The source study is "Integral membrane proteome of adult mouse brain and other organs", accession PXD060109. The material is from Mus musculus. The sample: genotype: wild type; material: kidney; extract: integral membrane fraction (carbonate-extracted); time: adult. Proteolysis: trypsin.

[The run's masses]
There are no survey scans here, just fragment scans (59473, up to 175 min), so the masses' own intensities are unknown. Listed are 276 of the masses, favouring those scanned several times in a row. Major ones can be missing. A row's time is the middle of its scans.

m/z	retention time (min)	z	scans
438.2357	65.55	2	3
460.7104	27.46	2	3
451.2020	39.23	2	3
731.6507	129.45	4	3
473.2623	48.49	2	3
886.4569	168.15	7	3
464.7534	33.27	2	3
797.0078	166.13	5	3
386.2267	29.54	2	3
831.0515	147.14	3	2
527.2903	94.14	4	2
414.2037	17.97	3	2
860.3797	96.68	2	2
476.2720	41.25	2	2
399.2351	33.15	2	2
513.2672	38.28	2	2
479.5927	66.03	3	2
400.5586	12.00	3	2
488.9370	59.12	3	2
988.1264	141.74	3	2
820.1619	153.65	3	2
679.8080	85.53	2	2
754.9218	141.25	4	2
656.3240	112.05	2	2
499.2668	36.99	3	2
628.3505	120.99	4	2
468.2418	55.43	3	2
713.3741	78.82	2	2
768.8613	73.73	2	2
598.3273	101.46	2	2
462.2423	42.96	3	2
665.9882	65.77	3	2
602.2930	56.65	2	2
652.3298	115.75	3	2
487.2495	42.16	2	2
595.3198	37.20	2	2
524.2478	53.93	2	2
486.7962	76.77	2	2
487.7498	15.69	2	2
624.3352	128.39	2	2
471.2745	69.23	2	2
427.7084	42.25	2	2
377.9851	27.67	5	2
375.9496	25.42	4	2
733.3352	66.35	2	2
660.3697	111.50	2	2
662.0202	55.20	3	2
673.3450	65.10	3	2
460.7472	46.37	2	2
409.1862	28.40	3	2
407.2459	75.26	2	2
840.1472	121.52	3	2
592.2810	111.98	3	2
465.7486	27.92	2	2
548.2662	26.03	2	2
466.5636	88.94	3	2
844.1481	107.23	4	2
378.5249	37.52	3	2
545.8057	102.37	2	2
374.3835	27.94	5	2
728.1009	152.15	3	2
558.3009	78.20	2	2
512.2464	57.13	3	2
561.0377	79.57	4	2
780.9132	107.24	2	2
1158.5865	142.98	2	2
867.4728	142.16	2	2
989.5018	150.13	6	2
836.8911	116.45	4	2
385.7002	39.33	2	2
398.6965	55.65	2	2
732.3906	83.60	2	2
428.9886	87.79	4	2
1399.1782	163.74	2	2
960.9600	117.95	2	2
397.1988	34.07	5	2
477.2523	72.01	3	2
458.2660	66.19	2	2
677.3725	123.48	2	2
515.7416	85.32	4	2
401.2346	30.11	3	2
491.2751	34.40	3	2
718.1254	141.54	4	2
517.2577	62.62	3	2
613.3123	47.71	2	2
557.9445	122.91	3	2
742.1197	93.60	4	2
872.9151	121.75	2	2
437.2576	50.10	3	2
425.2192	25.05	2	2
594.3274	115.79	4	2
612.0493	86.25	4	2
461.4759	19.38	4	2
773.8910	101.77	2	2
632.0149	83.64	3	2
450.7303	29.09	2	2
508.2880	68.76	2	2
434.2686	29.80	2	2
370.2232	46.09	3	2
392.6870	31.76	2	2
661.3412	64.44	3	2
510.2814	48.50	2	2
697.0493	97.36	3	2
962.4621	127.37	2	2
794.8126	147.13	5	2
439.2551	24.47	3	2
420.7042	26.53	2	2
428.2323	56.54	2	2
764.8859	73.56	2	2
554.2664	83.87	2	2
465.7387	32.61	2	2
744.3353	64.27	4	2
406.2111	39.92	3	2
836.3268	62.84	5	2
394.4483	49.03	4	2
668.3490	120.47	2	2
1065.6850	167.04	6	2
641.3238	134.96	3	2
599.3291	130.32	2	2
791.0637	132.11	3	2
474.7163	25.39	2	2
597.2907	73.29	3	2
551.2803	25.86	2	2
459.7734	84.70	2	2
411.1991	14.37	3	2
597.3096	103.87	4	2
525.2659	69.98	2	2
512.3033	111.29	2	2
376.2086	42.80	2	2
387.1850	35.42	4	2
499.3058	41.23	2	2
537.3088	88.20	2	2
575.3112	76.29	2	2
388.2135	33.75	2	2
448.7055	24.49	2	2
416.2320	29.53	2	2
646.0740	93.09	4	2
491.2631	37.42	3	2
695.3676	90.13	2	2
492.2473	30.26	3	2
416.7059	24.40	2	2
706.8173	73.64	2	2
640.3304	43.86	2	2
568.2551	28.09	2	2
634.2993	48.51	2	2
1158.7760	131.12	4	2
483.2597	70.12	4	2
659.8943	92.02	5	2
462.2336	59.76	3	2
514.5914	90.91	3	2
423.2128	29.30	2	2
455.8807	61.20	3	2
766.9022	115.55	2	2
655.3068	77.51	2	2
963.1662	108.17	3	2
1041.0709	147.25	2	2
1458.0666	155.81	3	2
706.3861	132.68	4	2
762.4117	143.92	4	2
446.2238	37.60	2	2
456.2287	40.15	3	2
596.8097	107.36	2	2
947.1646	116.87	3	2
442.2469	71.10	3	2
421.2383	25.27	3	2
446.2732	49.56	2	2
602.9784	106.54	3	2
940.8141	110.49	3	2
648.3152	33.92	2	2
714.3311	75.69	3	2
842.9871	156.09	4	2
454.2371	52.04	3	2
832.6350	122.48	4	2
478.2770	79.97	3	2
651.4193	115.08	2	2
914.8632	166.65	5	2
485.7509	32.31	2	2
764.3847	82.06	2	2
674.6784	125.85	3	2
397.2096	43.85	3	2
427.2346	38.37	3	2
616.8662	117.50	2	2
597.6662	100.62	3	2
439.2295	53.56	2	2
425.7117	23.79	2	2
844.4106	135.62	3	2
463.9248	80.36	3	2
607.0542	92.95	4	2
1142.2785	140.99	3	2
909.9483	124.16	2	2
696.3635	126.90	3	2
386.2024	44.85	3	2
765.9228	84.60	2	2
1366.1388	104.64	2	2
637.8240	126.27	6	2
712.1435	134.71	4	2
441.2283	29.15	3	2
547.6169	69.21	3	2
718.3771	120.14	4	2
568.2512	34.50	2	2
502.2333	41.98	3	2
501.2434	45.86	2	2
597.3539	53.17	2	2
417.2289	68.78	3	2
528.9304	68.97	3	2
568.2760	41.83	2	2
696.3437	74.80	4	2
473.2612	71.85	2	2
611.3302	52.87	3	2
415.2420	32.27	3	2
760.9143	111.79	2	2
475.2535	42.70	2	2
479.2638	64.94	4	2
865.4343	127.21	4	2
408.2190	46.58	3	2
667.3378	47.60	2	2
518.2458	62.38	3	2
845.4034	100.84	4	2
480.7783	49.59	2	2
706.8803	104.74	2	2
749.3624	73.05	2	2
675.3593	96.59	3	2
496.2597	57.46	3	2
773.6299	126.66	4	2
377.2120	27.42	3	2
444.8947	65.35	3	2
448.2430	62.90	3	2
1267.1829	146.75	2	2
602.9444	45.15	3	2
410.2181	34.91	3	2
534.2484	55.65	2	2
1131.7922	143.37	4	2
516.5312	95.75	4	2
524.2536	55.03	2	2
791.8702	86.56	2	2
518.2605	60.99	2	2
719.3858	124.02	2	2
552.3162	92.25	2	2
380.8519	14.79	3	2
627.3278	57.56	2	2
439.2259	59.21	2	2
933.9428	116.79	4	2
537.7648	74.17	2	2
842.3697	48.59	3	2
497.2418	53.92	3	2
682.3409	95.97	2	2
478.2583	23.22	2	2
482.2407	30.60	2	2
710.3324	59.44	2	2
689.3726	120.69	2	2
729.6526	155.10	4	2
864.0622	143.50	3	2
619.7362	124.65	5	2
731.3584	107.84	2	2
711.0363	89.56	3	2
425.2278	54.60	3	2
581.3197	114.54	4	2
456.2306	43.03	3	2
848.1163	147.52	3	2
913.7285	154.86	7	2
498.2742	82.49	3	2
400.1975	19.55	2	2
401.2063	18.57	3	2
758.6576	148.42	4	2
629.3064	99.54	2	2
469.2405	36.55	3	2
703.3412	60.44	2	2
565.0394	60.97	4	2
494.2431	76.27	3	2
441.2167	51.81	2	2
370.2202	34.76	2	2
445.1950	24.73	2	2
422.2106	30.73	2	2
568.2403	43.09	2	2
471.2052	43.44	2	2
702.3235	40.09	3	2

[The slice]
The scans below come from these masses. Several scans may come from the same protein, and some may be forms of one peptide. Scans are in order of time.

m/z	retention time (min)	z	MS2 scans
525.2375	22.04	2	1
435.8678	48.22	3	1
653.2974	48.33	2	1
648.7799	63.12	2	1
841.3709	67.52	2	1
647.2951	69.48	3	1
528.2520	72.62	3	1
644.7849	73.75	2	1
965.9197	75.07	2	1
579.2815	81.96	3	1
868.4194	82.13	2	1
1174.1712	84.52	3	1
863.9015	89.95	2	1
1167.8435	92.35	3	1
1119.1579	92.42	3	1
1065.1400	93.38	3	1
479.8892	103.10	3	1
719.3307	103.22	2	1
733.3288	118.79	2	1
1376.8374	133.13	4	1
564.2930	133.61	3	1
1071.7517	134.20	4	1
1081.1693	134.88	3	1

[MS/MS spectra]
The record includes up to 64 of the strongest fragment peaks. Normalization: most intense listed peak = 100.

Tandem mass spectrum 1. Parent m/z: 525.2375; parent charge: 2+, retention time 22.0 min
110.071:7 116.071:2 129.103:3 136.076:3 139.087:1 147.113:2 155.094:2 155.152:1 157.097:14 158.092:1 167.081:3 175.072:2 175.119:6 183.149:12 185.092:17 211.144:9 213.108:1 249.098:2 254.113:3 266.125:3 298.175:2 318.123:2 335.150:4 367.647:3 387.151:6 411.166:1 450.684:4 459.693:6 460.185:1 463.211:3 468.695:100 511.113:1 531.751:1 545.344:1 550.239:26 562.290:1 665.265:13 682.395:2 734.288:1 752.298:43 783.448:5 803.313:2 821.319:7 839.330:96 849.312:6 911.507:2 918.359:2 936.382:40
Identified fragments:
  468.695 y8^2+
  839.330 y7
  752.298 y6
  936.382 y8
  550.239 y4
  185.092 internal PS
  157.097 internal PS-CO
  665.265 y5
  183.149 a2
  211.144 b2
  821.319 y7-H2O
  387.151 internal PSSD
  175.119 y1
  459.693 y8-H2O^2+
  335.150 y2
  463.211 y3
  167.081 internal PS-H2O
  367.647 y6-H2O^2+
  318.123 y2-NH3
  298.175 b3
  175.072 internal SS
  158.092 y1-NH3
  411.166 y7-H2O^2+
  460.185 y8-NH3^2+
  734.288 y6-H2O
Best candidate: IPSSDSQC(cam)R (prob. 99%)
Source protein: Cubilin (Cubn, Q9JLB4)

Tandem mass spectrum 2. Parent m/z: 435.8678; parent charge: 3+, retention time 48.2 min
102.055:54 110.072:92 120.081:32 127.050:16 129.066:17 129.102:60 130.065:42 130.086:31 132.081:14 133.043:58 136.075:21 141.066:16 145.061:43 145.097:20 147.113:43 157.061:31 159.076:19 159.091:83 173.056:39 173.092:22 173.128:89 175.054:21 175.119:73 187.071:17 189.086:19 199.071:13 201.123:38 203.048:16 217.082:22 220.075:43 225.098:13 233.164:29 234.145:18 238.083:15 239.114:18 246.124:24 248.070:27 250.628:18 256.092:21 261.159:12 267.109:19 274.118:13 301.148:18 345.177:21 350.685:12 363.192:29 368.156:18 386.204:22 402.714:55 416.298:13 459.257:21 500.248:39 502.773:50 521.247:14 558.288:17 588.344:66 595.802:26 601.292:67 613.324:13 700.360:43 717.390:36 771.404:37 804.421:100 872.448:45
Identified fragments:
  110.072 immonium H
  159.091 immonium W
  601.292 y5
  129.102 y1-H2O
  133.043 a1
  102.055 immonium E
  872.448 y8
  147.113 y1
  220.075 a2
  700.360 y6
  500.248 y4
  771.404 y7
  130.086 y1-NH3
  363.192 y3
  248.070 b2
  173.092 y3-H2O^2+
  386.204 y7^2+
  345.177 y3-H2O
  234.145 y2
  250.628 y4^2+
  368.156 internal THE
  301.148 y5^2+
  521.247 y9-NH3^2+
  350.685 y6^2+
Best candidate: C(cam)SWTAVTHESK (prob. 99%)
Source protein: Cubilin (Cubn, Q9JLB4)

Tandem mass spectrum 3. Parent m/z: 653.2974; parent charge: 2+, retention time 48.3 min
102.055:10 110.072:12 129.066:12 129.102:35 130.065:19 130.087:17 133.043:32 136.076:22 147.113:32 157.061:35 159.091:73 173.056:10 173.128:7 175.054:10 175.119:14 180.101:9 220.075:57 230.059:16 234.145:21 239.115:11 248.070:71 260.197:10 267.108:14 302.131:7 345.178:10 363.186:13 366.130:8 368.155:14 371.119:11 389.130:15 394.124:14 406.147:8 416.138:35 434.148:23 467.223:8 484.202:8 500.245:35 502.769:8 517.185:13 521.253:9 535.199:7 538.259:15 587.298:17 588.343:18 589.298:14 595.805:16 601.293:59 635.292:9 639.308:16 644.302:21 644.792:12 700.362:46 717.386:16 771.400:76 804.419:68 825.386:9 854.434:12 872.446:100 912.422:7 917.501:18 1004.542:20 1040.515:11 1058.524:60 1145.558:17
Same neutral mass as scan 2, at another charge and at about the same time. Shared peaks include that scan's y1, y2, y3, y4, y5, y6, y7 and y8.
Identified fragments:
  872.446 y8
  771.400 y7
  159.091 immonium W
  248.070 b2
  1058.524 y9
  601.293 y5
  220.075 a2
  700.362 y6
  129.102 y1-H2O
  500.245 y4
  416.138 b3-H2O
  133.043 a1
  147.113 y1
  434.148 b3
  234.145 y2
  130.087 y1-NH3
  1145.558 y10
  230.059 b2-H2O
  368.155 internal THE
  267.108 internal HE
  363.186 y3
  517.185 b4-H2O
  110.072 immonium H
  854.434 y8-H2O
  1040.515 y9-H2O
  239.115 internal TH
  102.055 immonium E
  345.178 y3-H2O
  521.253 y9-NH3^2+
  467.223 internal VTHE
  535.199 b4
Best candidate: C(cam)SWTAVTHESK (prob. 99%)
Source protein: Cubilin (Cubn, Q9JLB4)

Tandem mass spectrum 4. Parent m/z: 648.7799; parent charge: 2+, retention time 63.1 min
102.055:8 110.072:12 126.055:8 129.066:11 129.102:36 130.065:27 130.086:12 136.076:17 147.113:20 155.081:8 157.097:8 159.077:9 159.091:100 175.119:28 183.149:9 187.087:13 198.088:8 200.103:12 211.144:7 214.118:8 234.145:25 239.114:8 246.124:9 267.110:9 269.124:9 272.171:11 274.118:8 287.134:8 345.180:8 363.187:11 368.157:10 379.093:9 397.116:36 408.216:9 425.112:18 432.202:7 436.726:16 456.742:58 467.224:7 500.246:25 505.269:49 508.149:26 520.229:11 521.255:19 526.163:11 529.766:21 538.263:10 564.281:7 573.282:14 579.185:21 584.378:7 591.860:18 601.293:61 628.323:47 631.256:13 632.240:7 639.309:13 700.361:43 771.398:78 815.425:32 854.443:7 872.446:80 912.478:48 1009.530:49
Relative to scan 3, the neutral mass is about 9.04 Da lighter. The peaks in common include that scan's y1, y2, y3, y4, y5, y6, y7 and y8. Shifted by that mass: scan 3's b3 to 425.112, b4 to 526.163.
Identified fragments:
  159.091 immonium W
  872.446 y8
  771.398 y7
  601.293 y5
  700.361 y6
  397.116 a3
  129.102 y1-H2O
  508.149 b4-H2O
  234.145 y2
  500.246 y4
  579.185 b5-H2O
  529.766 y9^2+
  147.113 y1
  521.255 y9-NH3^2+
  425.112 b3
  436.726 y8^2+
  573.282 y10^2+
  110.072 immonium H
  130.086 y1-NH3
  526.163 b4
  363.187 y3
  368.157 internal THE
  246.124 internal SW-CO
  267.110 internal HE
  239.114 internal TH
  345.180 y3-H2O
  274.118 internal SW
  102.055 immonium E
  854.443 y8-H2O
  564.281 y10-H2O^2+
  467.224 internal VTHE
Best candidate: C(triox)SWTAVTHESK (prob. 90%)
Source protein: Cubilin (Cubn, Q9JLB4)

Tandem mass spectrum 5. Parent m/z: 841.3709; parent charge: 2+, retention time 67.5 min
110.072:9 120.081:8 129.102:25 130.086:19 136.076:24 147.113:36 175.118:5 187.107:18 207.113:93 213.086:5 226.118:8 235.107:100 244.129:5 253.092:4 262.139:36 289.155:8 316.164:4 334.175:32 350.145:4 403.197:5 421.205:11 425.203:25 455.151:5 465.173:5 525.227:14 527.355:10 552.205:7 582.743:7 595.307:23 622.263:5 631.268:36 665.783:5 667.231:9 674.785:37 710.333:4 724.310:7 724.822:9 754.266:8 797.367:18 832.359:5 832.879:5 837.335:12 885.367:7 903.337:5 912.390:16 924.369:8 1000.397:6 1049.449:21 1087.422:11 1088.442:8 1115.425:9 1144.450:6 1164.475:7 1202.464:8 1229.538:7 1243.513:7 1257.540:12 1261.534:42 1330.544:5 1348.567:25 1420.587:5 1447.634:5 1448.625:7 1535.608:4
Identified fragments:
  235.107 b2
  207.113 a2
  1261.534 y11
  674.785 y12^2+
  262.139 y2
  147.113 y1
  631.268 y11^2+
  334.175 b3
  129.102 y1-H2O
  425.203 y3
  1348.567 y12
  136.076 immonium Y
  595.307 y5
  1049.449 y9
  130.086 y1-NH3
  187.107 internal VS
  797.367 y7
  912.390 y8
  525.227 y9^2+
  1257.540 b12
  1087.422 b10
  421.205 b4
  110.072 immonium H
  667.231 internal PDHDSD
  120.081 immonium F
  1243.513 y11-H2O
  1448.625 y13 isotope
  1164.475 y10
  552.205 internal PDHDS
  885.367 b8
  724.310 y13^2+
  582.743 y10^2+
  1229.538 a12
  1144.450 b11
  1420.587 b13
  244.129 y2-H2O
  213.086 internal PD
  665.783 y12-H2O^2+
  622.263 y11-H2O^2+
  465.173 internal PDHD
  403.197 b4-H2O
  1330.544 y12-H2O
  455.151 internal DHDS
  832.359 p-H2O^2+
  1447.634 y13
  316.164 b3-H2O
  350.145 internal PDH
  710.333 y6
  253.092 internal DH
  1535.608 b14
Best candidate: SFVSPDHDSDGLYDK (prob. 99%)
Source protein: Cubilin (Cubn, Q9JLB4)

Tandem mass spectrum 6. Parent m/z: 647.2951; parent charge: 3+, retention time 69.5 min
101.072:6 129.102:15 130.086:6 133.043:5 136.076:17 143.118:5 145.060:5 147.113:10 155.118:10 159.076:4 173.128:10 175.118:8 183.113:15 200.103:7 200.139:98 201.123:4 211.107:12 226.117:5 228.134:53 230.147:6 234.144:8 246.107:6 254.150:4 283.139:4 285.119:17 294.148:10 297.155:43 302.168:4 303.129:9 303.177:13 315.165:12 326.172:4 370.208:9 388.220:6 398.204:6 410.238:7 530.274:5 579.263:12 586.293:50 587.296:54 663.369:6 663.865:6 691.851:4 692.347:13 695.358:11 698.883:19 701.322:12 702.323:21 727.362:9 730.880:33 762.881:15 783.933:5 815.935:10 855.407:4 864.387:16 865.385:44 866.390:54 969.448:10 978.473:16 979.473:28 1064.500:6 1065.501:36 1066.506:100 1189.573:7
Identified fragments:
  136.076 immonium Y
  129.102 y1-H2O
  692.347 y6
  579.263 y5
  147.113 y1
  969.448 y9
  234.144 y2
  101.072 immonium Q
  130.086 y1-NH3
  133.043 immonium C(cam)
  326.172 b3-H2O
  855.407 y7
Best candidate: ETIGPQQGC(cam)GGYLTEDSK (prob. 90%)
Source protein: Cubilin (Cubn, Q9JLB4)
Probable second peptide in the scan: NLSIYDGPEQR (2+), giving y1 175.118, b2 228.134, y2 303.177, b3 315.165, y5 586.293, y6 701.322, y7 864.387, y9 1064.500

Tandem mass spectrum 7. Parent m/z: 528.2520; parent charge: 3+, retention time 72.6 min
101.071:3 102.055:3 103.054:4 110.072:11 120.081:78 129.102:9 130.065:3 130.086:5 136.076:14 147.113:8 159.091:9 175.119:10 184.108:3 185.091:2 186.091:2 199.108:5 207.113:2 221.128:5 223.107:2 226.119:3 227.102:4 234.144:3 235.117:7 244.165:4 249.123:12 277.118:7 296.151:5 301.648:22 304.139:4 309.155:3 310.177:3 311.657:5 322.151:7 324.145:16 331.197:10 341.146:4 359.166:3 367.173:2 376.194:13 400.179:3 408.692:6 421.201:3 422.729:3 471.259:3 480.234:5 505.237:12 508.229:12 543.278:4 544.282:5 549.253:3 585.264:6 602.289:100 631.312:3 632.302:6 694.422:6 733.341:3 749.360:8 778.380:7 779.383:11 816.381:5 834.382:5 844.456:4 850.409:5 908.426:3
Identified fragments:
  602.289 y5
  120.081 immonium F
  301.648 y5^2+
  324.145 internal HW
  376.194 y3
  505.237 y4
  249.123 internal TF
  508.229 b4
  110.072 immonium H
  175.119 y1
  159.091 immonium W
  749.360 y6
  322.151 b3
  235.117 internal PH
  585.264 y5-NH3
  408.692 b7-H2O^2+
  850.409 y7
  221.128 internal TF-CO
  199.108 internal PE-CO
  296.151 internal HW-CO
  816.381 b7-H2O
  480.234 a4
  834.382 b7
  304.139 b3-H2O
  341.146 internal PEN
  227.102 internal PE
  733.341 b6
  226.119 internal PQ
  359.166 y3-NH3
  421.201 y10^3+
  549.253 internal HWPQ
  101.071 immonium Q
  102.055 immonium E
  367.173 b6^2+
  185.091 b2
Best candidate: SPHWPQTFPENSR (prob. 99%)
Source protein: Cubilin (Cubn, Q9JLB4)

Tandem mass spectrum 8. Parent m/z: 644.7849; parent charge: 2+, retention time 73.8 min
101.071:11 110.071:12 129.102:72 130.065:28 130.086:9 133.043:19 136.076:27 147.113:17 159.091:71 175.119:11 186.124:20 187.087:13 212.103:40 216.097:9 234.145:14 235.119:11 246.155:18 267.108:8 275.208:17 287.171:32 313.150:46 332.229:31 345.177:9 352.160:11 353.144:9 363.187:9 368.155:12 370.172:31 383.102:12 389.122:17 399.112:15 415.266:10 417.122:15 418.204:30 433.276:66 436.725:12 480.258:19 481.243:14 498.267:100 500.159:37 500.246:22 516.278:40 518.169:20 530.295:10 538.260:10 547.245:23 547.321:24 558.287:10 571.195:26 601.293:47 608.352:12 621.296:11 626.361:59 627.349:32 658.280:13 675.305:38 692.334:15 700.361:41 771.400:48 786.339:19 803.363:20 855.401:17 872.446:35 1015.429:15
Compared with scan 3, the neutral mass is about 17.03 Da lighter. Recurring here: scan 3's y1, y2, y3, y4, y5, y6, y7 and y8. Moved by the same mass: that scan's b3 to 417.122, b4 to 518.169.
Identified fragments:
  129.102 y1-H2O
  159.091 immonium W
  771.400 y7
  601.293 y5
  700.361 y6
  500.159 b4-H2O
  872.446 y8
  571.195 b5-H2O
  500.246 y4
  518.169 b4
  147.113 y1
  399.112 b3-H2O
  417.122 b3
  234.145 y2
  368.155 internal THE
  436.725 y8^2+
  110.071 immonium H
  345.177 y3-H2O
  130.086 y1-NH3
  363.187 y3
Best candidate: C(pyrocam)SWTAVTHESK (prob. 70%)
Source protein: Cubilin (Cubn, Q9JLB4), if the peptide is right

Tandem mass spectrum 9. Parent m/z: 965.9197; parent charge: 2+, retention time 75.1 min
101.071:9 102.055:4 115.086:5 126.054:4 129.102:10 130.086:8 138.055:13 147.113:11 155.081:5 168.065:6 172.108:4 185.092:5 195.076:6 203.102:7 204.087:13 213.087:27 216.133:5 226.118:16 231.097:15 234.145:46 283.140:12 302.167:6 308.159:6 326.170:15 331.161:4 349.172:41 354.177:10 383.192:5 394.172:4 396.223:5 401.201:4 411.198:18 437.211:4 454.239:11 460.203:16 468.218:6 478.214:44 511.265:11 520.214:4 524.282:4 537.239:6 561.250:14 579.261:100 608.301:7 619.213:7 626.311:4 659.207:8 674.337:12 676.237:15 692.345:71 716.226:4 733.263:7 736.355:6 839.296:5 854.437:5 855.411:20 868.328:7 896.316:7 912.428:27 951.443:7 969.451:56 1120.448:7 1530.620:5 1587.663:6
Against scan 6, the neutral mass is about 9.04 Da lighter. Shared peaks include that scan's y1, y2, y5, y6, y7 and y9.
Identified fragments:
  579.261 y5
  692.345 y6
  969.451 y9
  234.145 y2
  478.214 y4
  349.172 y3
  213.087 b2-H2O
  912.428 y8
  855.411 y7
  411.198 internal GPQQ
  460.203 y4-H2O
  226.118 internal PQ
  326.170 b3-H2O
  231.097 b2
  561.250 y5-H2O
  283.140 internal GPQ
  674.337 y6-H2O
  147.113 y1
  129.102 y1-H2O
  354.177 internal PQQ
  101.071 immonium Q
  130.086 y1-NH3
  951.443 y9-H2O
  1120.448 y10
  619.213 internal PQQGC(triox)G
  608.301 b6-H2O
  203.102 a2
  1587.663 y15
  736.355 b7-H2O
  216.133 y2-H2O
  396.223 internal IGPQ
  383.192 b4-H2O
  155.081 internal GP
  626.311 b6
  401.201 b4
  331.161 y3-H2O
  102.055 a1
Best candidate: ETIGPQQGC(triox)GGYLTEDSK (prob. 90%)
Source protein: Cubilin (Cubn, Q9JLB4)

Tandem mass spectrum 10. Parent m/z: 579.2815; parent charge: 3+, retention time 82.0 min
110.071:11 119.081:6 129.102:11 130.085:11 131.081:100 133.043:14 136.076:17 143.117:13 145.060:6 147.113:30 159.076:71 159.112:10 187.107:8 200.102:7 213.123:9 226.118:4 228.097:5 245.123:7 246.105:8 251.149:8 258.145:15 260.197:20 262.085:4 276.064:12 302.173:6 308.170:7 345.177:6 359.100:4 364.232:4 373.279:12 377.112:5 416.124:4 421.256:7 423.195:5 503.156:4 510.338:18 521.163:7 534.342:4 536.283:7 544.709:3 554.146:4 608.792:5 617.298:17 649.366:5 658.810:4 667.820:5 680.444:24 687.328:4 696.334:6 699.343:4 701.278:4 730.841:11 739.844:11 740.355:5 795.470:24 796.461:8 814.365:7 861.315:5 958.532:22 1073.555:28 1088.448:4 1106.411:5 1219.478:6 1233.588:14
Identified fragments:
  131.081 a2
  159.076 b2
  147.113 y1
  1073.555 y9
  795.470 y7
  680.444 y6
  958.532 y8
  260.197 y2
  510.338 y4
  617.298 y10^2+
  136.076 immonium Y
  258.145 b3
  133.043 immonium C(cam)
  1233.588 y10
  373.279 y3
  276.064 internal C(cam)D
  130.085 y1-NH3
  730.841 y13-H2O^2+
  739.844 y13^2+
  110.071 immonium H
  129.102 y1-H2O
  159.112 internal VS-CO
  251.149 internal LH
  187.107 internal VS
  308.170 internal GLH
  421.256 internal GLHI
  696.334 y12^2+
  345.177 b4
  145.060 internal SG
  423.195 internal DGLH
  667.820 y11^2+
  377.112 internal TC(cam)D
  262.085 internal TC(cam)
  658.810 y11-H2O^2+
  364.232 internal LHI
  687.328 y12-H2O^2+
  359.100 internal TC(cam)D-H2O
Best candidate: SAVSGTC(cam)DYDGLHIIK (prob. 99%)
Source protein: Cubilin (Cubn, Q9JLB4)

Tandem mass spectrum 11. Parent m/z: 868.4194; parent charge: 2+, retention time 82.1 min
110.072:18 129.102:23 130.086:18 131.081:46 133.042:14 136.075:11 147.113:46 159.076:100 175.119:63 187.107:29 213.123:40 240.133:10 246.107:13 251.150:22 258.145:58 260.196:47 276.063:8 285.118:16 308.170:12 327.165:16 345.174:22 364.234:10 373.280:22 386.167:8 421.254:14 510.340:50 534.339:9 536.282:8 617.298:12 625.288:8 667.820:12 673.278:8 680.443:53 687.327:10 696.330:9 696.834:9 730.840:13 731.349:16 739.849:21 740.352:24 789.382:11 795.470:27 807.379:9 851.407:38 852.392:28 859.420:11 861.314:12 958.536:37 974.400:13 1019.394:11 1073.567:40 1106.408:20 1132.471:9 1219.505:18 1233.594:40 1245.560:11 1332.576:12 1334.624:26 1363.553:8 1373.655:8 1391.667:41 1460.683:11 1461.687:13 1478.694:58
Same neutral mass as scan 10, at another charge and at about the same time. The peaks in common include scan 10's y7, y8, y9, y10, y10^2+, y11^2+, y12^2+ and y13^2+.
Identified fragments:
  159.076 b2
  258.145 b3
  1478.694 y13
  680.443 y6
  510.340 y4
  260.196 y2
  131.081 a2
  147.113 y1
  1391.667 y12
  1233.594 y10
  1073.567 y9
  958.536 y8
  187.107 internal VS
  795.470 y7
  1334.624 y11
  740.352 y13^2+ isotope
  129.102 y1-H2O
  345.174 b4
  251.150 internal LH
  373.280 y3
  739.849 y13^2+
  130.086 y1-NH3
  110.072 immonium H
  327.165 b4-H2O
  133.042 immonium C(cam)
  421.254 internal GLHI
  730.840 y13-H2O^2+
  1461.687 y13-H2O isotope
  246.107 internal SGT
  617.298 y10^2+
  308.170 internal GLH
  667.820 y11^2+
  136.075 immonium Y
  1460.683 y13-H2O
  859.420 p-H2O^2+
  789.382 y14^2+
  687.327 y12-H2O^2+
  364.234 internal LHI
  240.133 b3-H2O
  696.834 y12^2+ isotope
  696.330 y12^2+
  276.063 internal C(cam)D
  673.278 b13-H2O^2+
  1363.553 b13
  1373.655 y12-H2O
Best candidate: SAVSGTC(cam)DYDGLHIIK (prob. 99%)
Source protein: Cubilin (Cubn, Q9JLB4)

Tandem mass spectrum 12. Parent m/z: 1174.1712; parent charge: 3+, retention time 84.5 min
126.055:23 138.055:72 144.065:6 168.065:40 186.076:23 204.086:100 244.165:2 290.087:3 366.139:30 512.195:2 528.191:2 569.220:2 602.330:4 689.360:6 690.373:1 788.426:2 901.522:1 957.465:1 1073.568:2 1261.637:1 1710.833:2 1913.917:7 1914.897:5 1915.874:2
Identified fragments:
  204.086 ox HexNAc
  138.055 ox HexNAc fragment
  168.065 ox HexNAc-2H2O
  366.139 ox HexHexNAc
  186.076 ox HexNAc-H2O
  1913.917 Y1
  144.065 ox HexNAc fragment
  689.360 y6
  602.330 y5
  512.195 ox HexHexNAcFuc
  1710.833 Y0
  244.165 y2
  1073.568 y10
  528.191 ox Hex2HexNAc
  788.426 y7
  1261.637 y12
  957.465 Y1^2+
  901.522 y8
Best candidate: TFN(HexNAc5Hex4Fuc1)SSTGDIVSPNFPK (prob. 90%)
Source protein: Cubilin (Cubn, Q9JLB4)

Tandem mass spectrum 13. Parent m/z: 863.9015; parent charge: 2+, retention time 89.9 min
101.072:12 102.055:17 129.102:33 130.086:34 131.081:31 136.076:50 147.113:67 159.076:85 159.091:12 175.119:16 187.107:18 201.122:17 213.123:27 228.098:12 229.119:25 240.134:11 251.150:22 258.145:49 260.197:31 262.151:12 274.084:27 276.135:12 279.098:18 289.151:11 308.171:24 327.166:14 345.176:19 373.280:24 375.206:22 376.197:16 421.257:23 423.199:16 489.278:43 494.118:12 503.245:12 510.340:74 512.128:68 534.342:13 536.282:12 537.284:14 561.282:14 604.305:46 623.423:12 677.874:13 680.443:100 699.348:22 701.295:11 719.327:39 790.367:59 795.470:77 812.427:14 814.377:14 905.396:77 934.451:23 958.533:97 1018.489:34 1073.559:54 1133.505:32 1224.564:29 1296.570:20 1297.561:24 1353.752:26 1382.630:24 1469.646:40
Compared with scan 10, this peptide measures about 9.03 Da lighter. Recurring here: that scan's y1, y2, y3, y4, y6, y7, y8 and y9. Moved by the same mass: scan 10's y10 to 1224.564.
Identified fragments:
  680.443 y6
  958.533 y8
  159.076 b2
  795.470 y7
  510.340 y4
  147.113 y1
  1073.559 y9
  136.076 immonium Y
  258.145 b3
  1469.646 y13
  130.086 y1-NH3
  129.102 y1-H2O
  260.197 y2
  131.081 a2
  1224.564 y10
  1382.630 y12
  308.171 internal GLH
  373.280 y3
  421.257 internal GLHI
  251.150 internal LH
  345.176 b4
  187.107 internal VS
  279.098 internal DY
  423.199 internal DGLH
  537.284 y9^2+
  327.166 b4-H2O
  623.423 y5
  503.245 b6
  240.134 b3-H2O
Best candidate: SAVSGTC(triox)DYDGLHIIK (prob. 90%)
Source protein: Cubilin (Cubn, Q9JLB4)

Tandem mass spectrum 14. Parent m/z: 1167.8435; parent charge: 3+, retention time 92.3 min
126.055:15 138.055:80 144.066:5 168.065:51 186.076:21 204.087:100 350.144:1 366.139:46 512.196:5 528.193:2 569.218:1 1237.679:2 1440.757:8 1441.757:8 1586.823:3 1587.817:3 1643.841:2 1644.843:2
Identified fragments: none made
Best candidate: none found

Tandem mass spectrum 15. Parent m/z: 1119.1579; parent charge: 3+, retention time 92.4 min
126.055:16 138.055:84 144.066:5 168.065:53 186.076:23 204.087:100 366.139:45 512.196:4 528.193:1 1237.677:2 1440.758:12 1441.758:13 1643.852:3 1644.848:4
Identified fragments: none made
Best candidate: no peptide assigned

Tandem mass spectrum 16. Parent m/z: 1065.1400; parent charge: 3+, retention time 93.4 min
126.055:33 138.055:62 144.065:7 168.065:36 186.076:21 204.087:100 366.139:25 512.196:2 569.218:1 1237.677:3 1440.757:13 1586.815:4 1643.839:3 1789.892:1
Identified fragments: none made
Best candidate: unknown

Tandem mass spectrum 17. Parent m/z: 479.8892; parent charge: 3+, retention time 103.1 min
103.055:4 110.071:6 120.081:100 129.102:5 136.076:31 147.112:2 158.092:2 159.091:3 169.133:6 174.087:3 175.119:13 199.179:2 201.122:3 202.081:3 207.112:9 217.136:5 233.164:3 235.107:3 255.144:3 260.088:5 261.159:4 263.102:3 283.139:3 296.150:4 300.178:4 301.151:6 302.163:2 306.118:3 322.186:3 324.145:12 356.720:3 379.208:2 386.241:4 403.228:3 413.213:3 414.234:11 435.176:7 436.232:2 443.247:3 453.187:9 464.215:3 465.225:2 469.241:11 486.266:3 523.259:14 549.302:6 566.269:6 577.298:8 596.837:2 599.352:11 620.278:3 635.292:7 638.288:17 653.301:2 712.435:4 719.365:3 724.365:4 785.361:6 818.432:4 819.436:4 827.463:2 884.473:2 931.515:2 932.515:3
Identified fragments:
  120.081 immonium F
  638.288 y5
  523.259 y4
  175.119 y1
  324.145 b2
  453.187 b3
  207.112 internal SF-CO
  635.292 b5-H2O
  435.176 b3-H2O
  110.071 immonium H
  785.361 y6
  566.269 b4
  296.150 a2
  201.122 internal IS
  235.107 internal SF
  263.102 internal FD
  174.087 internal SN-CO
  202.081 internal SN
  159.091 immonium W
  322.186 y2
  620.278 y5-H2O
  653.301 b5
  436.232 y3
  158.092 y1-NH3
Best candidate: HWEISFDSNFR (prob. 99%)
Source protein: Cubilin (Cubn, Q9JLB4)

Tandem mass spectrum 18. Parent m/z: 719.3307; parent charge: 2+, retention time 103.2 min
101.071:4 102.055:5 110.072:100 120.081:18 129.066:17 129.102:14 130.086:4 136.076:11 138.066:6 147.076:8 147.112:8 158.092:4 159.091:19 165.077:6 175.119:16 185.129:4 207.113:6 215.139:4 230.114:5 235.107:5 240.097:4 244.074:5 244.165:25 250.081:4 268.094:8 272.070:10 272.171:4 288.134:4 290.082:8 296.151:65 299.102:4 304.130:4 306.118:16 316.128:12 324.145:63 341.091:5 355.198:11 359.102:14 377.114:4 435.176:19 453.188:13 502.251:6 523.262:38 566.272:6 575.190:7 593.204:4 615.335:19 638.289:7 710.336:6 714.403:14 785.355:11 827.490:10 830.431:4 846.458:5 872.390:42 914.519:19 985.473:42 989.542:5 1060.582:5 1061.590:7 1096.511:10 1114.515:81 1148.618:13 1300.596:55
The same neutral mass as scan 17, in a different charge state and at about the same time. The peaks in common include that scan's b2, b3, b4, y1, y4, y5 and y6.
Identified fragments:
  110.072 immonium H
  1114.515 y9
  296.151 a2
  324.145 b2
  1300.596 y10
  985.473 y8
  872.390 y7
  523.262 y4
  435.176 b3-H2O
  159.091 immonium W
  120.081 immonium F
  175.119 y1
  453.188 b3
  316.128 internal WE
  785.355 y6
  1096.511 y9-H2O
  638.289 y5
  207.113 internal SF-CO
  566.272 b4
  235.107 internal SF
  102.055 immonium E
  288.134 internal WE-CO
  158.092 y1-NH3
Best candidate: HWEISFDSNFR (prob. 99%)
Source protein: Cubilin (Cubn, Q9JLB4)
Probable second peptide in the scan: EC(cam)SFSLVLEEPK (2+), giving y1 147.112, y2 244.165, b2 290.082, b3 377.114, y4 502.251, y5 615.335, y6 714.403, y7 827.490, y8 914.519, y9 1061.590, y10 1148.618

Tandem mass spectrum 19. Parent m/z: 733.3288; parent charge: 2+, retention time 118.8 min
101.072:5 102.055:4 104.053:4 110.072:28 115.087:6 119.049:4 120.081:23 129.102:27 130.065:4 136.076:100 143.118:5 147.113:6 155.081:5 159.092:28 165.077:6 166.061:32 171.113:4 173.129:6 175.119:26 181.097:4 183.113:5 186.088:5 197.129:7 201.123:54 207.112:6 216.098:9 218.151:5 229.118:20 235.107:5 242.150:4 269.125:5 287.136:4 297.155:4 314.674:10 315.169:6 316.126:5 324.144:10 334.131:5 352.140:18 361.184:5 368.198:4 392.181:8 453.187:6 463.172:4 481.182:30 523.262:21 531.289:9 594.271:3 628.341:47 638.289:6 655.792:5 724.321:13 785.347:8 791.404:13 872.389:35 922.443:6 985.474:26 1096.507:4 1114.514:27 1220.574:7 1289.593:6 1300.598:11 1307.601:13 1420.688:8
Against scan 18, this peptide measures about 28.00 Da heavier. The peaks in common include that scan's y1, y4, y5, y7, y8, y9 and y10. Shifted by that mass: that scan's b2 to 352.140, b3 to 481.182, b4 to 594.271.
Identified fragments:
  201.123 internal IS
  872.389 y7
  166.061 b1
  481.182 b3
  110.072 immonium H
  159.092 immonium W
  1114.514 y9
  985.474 y8
  175.119 y1
  120.081 immonium F
  523.262 y4
  352.140 b2
  724.321 p-H2O^2+
  1300.598 y10
  324.144 a2
  207.112 internal SF-CO
  453.187 a3
  173.129 internal IS-CO
  638.289 y5
  334.131 b2-H2O
  183.113 internal IS-H2O
  235.107 internal SF
  316.126 internal WE
  102.055 immonium E
  1096.507 y9-H2O
  463.172 b3-H2O
  594.271 b4
Best candidate: (fo)-HWEISFDSNFR (prob. 90%)
Source protein: Cubilin (Cubn, Q9JLB4)

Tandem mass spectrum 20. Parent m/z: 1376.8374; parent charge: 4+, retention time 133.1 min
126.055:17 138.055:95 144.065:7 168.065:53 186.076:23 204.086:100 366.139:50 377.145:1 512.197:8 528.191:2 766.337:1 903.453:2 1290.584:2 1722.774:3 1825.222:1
Identified fragments: none made
Best candidate: unassigned

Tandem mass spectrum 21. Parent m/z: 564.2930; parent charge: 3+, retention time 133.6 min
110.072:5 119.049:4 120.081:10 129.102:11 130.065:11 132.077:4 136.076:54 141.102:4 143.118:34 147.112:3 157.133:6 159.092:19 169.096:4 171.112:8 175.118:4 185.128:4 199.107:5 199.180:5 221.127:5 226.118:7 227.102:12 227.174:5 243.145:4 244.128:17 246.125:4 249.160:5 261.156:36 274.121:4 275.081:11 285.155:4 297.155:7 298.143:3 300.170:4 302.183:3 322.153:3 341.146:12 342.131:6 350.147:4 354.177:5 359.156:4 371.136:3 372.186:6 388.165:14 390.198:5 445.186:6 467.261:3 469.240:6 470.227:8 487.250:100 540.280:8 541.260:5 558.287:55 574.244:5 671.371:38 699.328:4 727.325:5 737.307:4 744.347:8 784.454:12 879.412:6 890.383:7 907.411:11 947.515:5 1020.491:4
Identified fragments:
  487.250 y4
  558.287 y5
  136.076 immonium Y
  671.371 y6
  261.156 y2
  143.118 a2
  159.092 immonium W
  244.128 y4^2+
  388.165 internal LNC(cam)
  341.146 internal PEN
  227.102 internal PE
  784.454 y7
  129.102 y1-H2O
  907.411 b7
  275.081 internal NC(cam)
  470.227 y4-NH3
  744.347 b6
  171.112 b2
  540.280 y5-H2O
  890.383 b7-NH3
  469.240 y4-H2O
  879.412 a7
  157.133 internal IA-CO
  372.186 y3-H2O
  445.186 b4
  199.107 internal PE-CO
  227.174 internal II
  390.198 y3
  727.325 b6-NH3
  947.515 y8
  541.260 y5-NH3
  574.244 internal NC(cam)IW
  199.180 internal II-CO
  246.125 internal C(cam)I-CO
  1020.491 b8
  243.145 y2-H2O
  185.128 internal IA
  141.102 internal AP-CO
  350.147 internal WY
  285.155 b3
  300.170 internal IW
  169.096 internal AP
  274.121 internal C(cam)I
  322.153 internal WY-CO
  147.112 y1
Best candidate: GLNC(cam)IWYIIAPENK (prob. 99%)
Source protein: Cubilin (Cubn, Q9JLB4)

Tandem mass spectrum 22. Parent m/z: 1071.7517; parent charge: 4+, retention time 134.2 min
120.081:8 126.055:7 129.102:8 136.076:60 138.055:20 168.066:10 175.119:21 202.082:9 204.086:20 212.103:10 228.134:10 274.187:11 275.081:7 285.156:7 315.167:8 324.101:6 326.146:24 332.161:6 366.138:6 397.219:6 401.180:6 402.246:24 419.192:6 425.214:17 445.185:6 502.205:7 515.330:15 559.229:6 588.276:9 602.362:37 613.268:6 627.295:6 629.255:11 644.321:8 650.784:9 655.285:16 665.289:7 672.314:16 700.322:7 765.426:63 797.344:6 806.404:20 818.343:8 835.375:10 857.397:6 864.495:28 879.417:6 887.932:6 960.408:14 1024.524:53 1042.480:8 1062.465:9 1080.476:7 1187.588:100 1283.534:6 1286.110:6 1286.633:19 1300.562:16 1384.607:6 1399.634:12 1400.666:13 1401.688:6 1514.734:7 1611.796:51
Identified fragments:
  1187.588 y9
  765.426 y6
  136.076 immonium Y
  1024.524 y8
  1611.796 y13
  602.362 y5
  864.495 y7
  402.246 y3
  326.146 internal PNN
  175.119 y1
  806.404 y13^2+
  425.214 internal PNNV
  655.285 b7-NH3
  1300.562 b13
  672.314 b7
  515.330 y4
  1399.634 b14
  274.187 y2
  835.375 b8
  212.103 internal PN
  228.134 internal LN
  588.276 internal PNNVY
  202.082 internal NS
  1062.465 b11-H2O
  818.343 b8-NH3
  120.081 immonium F
  315.167 internal LNS
  644.321 a7
  1080.476 b11
  285.156 b3
  275.081 internal NC(cam)
  502.205 b5
  1514.734 y12
  324.101 internal YC(cam)
  559.229 b6
  445.185 b4
  887.932 y14^2+
  879.417 y14-NH3^2+
  419.192 internal SPSF
  1283.534 b13-NH3
  332.161 internal PSF
  1286.110 y21^2+
Best candidate: VANC(cam)GGIYSGTYGVLNSPSFSYTNYPNNVYC(cam)VYSLQVR (prob. 99%)
Source protein: Cubilin (Cubn, Q9JLB4)

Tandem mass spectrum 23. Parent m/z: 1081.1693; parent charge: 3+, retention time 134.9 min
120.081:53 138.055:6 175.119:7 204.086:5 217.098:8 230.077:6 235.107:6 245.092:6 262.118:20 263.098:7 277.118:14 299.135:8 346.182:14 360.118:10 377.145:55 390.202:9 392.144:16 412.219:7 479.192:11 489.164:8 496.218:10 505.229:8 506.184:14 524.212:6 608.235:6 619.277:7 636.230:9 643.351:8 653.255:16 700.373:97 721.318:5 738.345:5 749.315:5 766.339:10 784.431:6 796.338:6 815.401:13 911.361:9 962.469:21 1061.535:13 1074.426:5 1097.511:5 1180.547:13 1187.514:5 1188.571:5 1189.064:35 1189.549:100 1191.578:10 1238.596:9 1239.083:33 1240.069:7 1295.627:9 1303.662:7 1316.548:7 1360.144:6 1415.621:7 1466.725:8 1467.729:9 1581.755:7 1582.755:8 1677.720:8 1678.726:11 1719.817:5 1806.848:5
Identified fragments:
  700.373 y7
  377.145 b3
  120.081 immonium F
  962.469 b8
  262.118 b2
  653.255 b5
  392.144 internal DFE
  346.182 y3
  277.118 internal FE
  506.184 internal NDFE
  815.401 y8
  1061.535 y10
  360.118 b3-NH3
  496.218 a4
  766.339 b6
  1467.729 y13 isotope
  390.202 internal FEI
  636.230 b5-NH3
  299.135 internal PSN
  643.351 y6
  505.229 internal DFEI
  1466.725 y13
  1582.755 y14 isotope
  1303.662 y12
  175.119 y1
  412.219 internal PSNL
  1581.755 y14
  245.092 b2-NH3
  524.212 b4
  230.077 internal ND
  749.315 b6-NH3
  738.345 a6
Best candidate: FNDFEIVPSNLC(cam)SHDYLEVFDGPSIGNR (prob. 99%)
Source protein: Cubilin (Cubn, Q9JLB4)

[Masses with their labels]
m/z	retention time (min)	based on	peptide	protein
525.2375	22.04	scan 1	IPSSDSQC(cam)R	Cubn
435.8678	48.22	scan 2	C(cam)SWTAVTHESK	Cubn
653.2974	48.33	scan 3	C(cam)SWTAVTHESK	Cubn
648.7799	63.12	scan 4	C(triox)SWTAVTHESK	Cubn
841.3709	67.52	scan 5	SFVSPDHDSDGLYDK	Cubn
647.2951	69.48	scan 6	ETIGPQQGC(cam)GGYLTEDSK	Cubn
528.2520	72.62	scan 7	SPHWPQTFPENSR	Cubn
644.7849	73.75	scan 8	C(pyrocam)SWTAVTHESK (uncertain)	Cubn, if the peptide is right
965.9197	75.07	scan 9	ETIGPQQGC(triox)GGYLTEDSK	Cubn
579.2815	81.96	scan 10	SAVSGTC(cam)DYDGLHIIK	Cubn
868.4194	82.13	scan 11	SAVSGTC(cam)DYDGLHIIK	Cubn
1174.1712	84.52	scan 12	TFN(HexNAc5Hex4Fuc1)SSTGDIVSPNFPK	Cubn
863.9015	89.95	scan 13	SAVSGTC(triox)DYDGLHIIK	Cubn
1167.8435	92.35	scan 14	unknown	-
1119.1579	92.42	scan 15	unknown	-
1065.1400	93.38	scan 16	unknown	-
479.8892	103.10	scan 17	HWEISFDSNFR	Cubn
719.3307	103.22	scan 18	HWEISFDSNFR	Cubn
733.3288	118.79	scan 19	(fo)-HWEISFDSNFR	Cubn
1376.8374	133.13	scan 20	unknown	-
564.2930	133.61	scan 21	GLNC(cam)IWYIIAPENK	Cubn
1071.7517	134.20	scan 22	VANC(cam)GGIYSGTYGVLNSPSFSYTNYPNNVYC(cam)VYSLQVR	Cubn
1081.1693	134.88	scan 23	FNDFEIVPSNLC(cam)SHDYLEVFDGPSIGNR	Cubn

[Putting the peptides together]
- Scans 1, 2, 3, 4, 5, 6, 7, 9, 10, 11, 12, 13, 17, 18, 19, 21, 22 and 23: 11 peptides of Cubilin (Cubn, Q9JLB4). These scans cover residues 2818-2861, 2923-2938, 2971-2986, 3034-3071, 3080-3107 and 3149-3195 of its 3623 residues. Scan 8 may belong here too.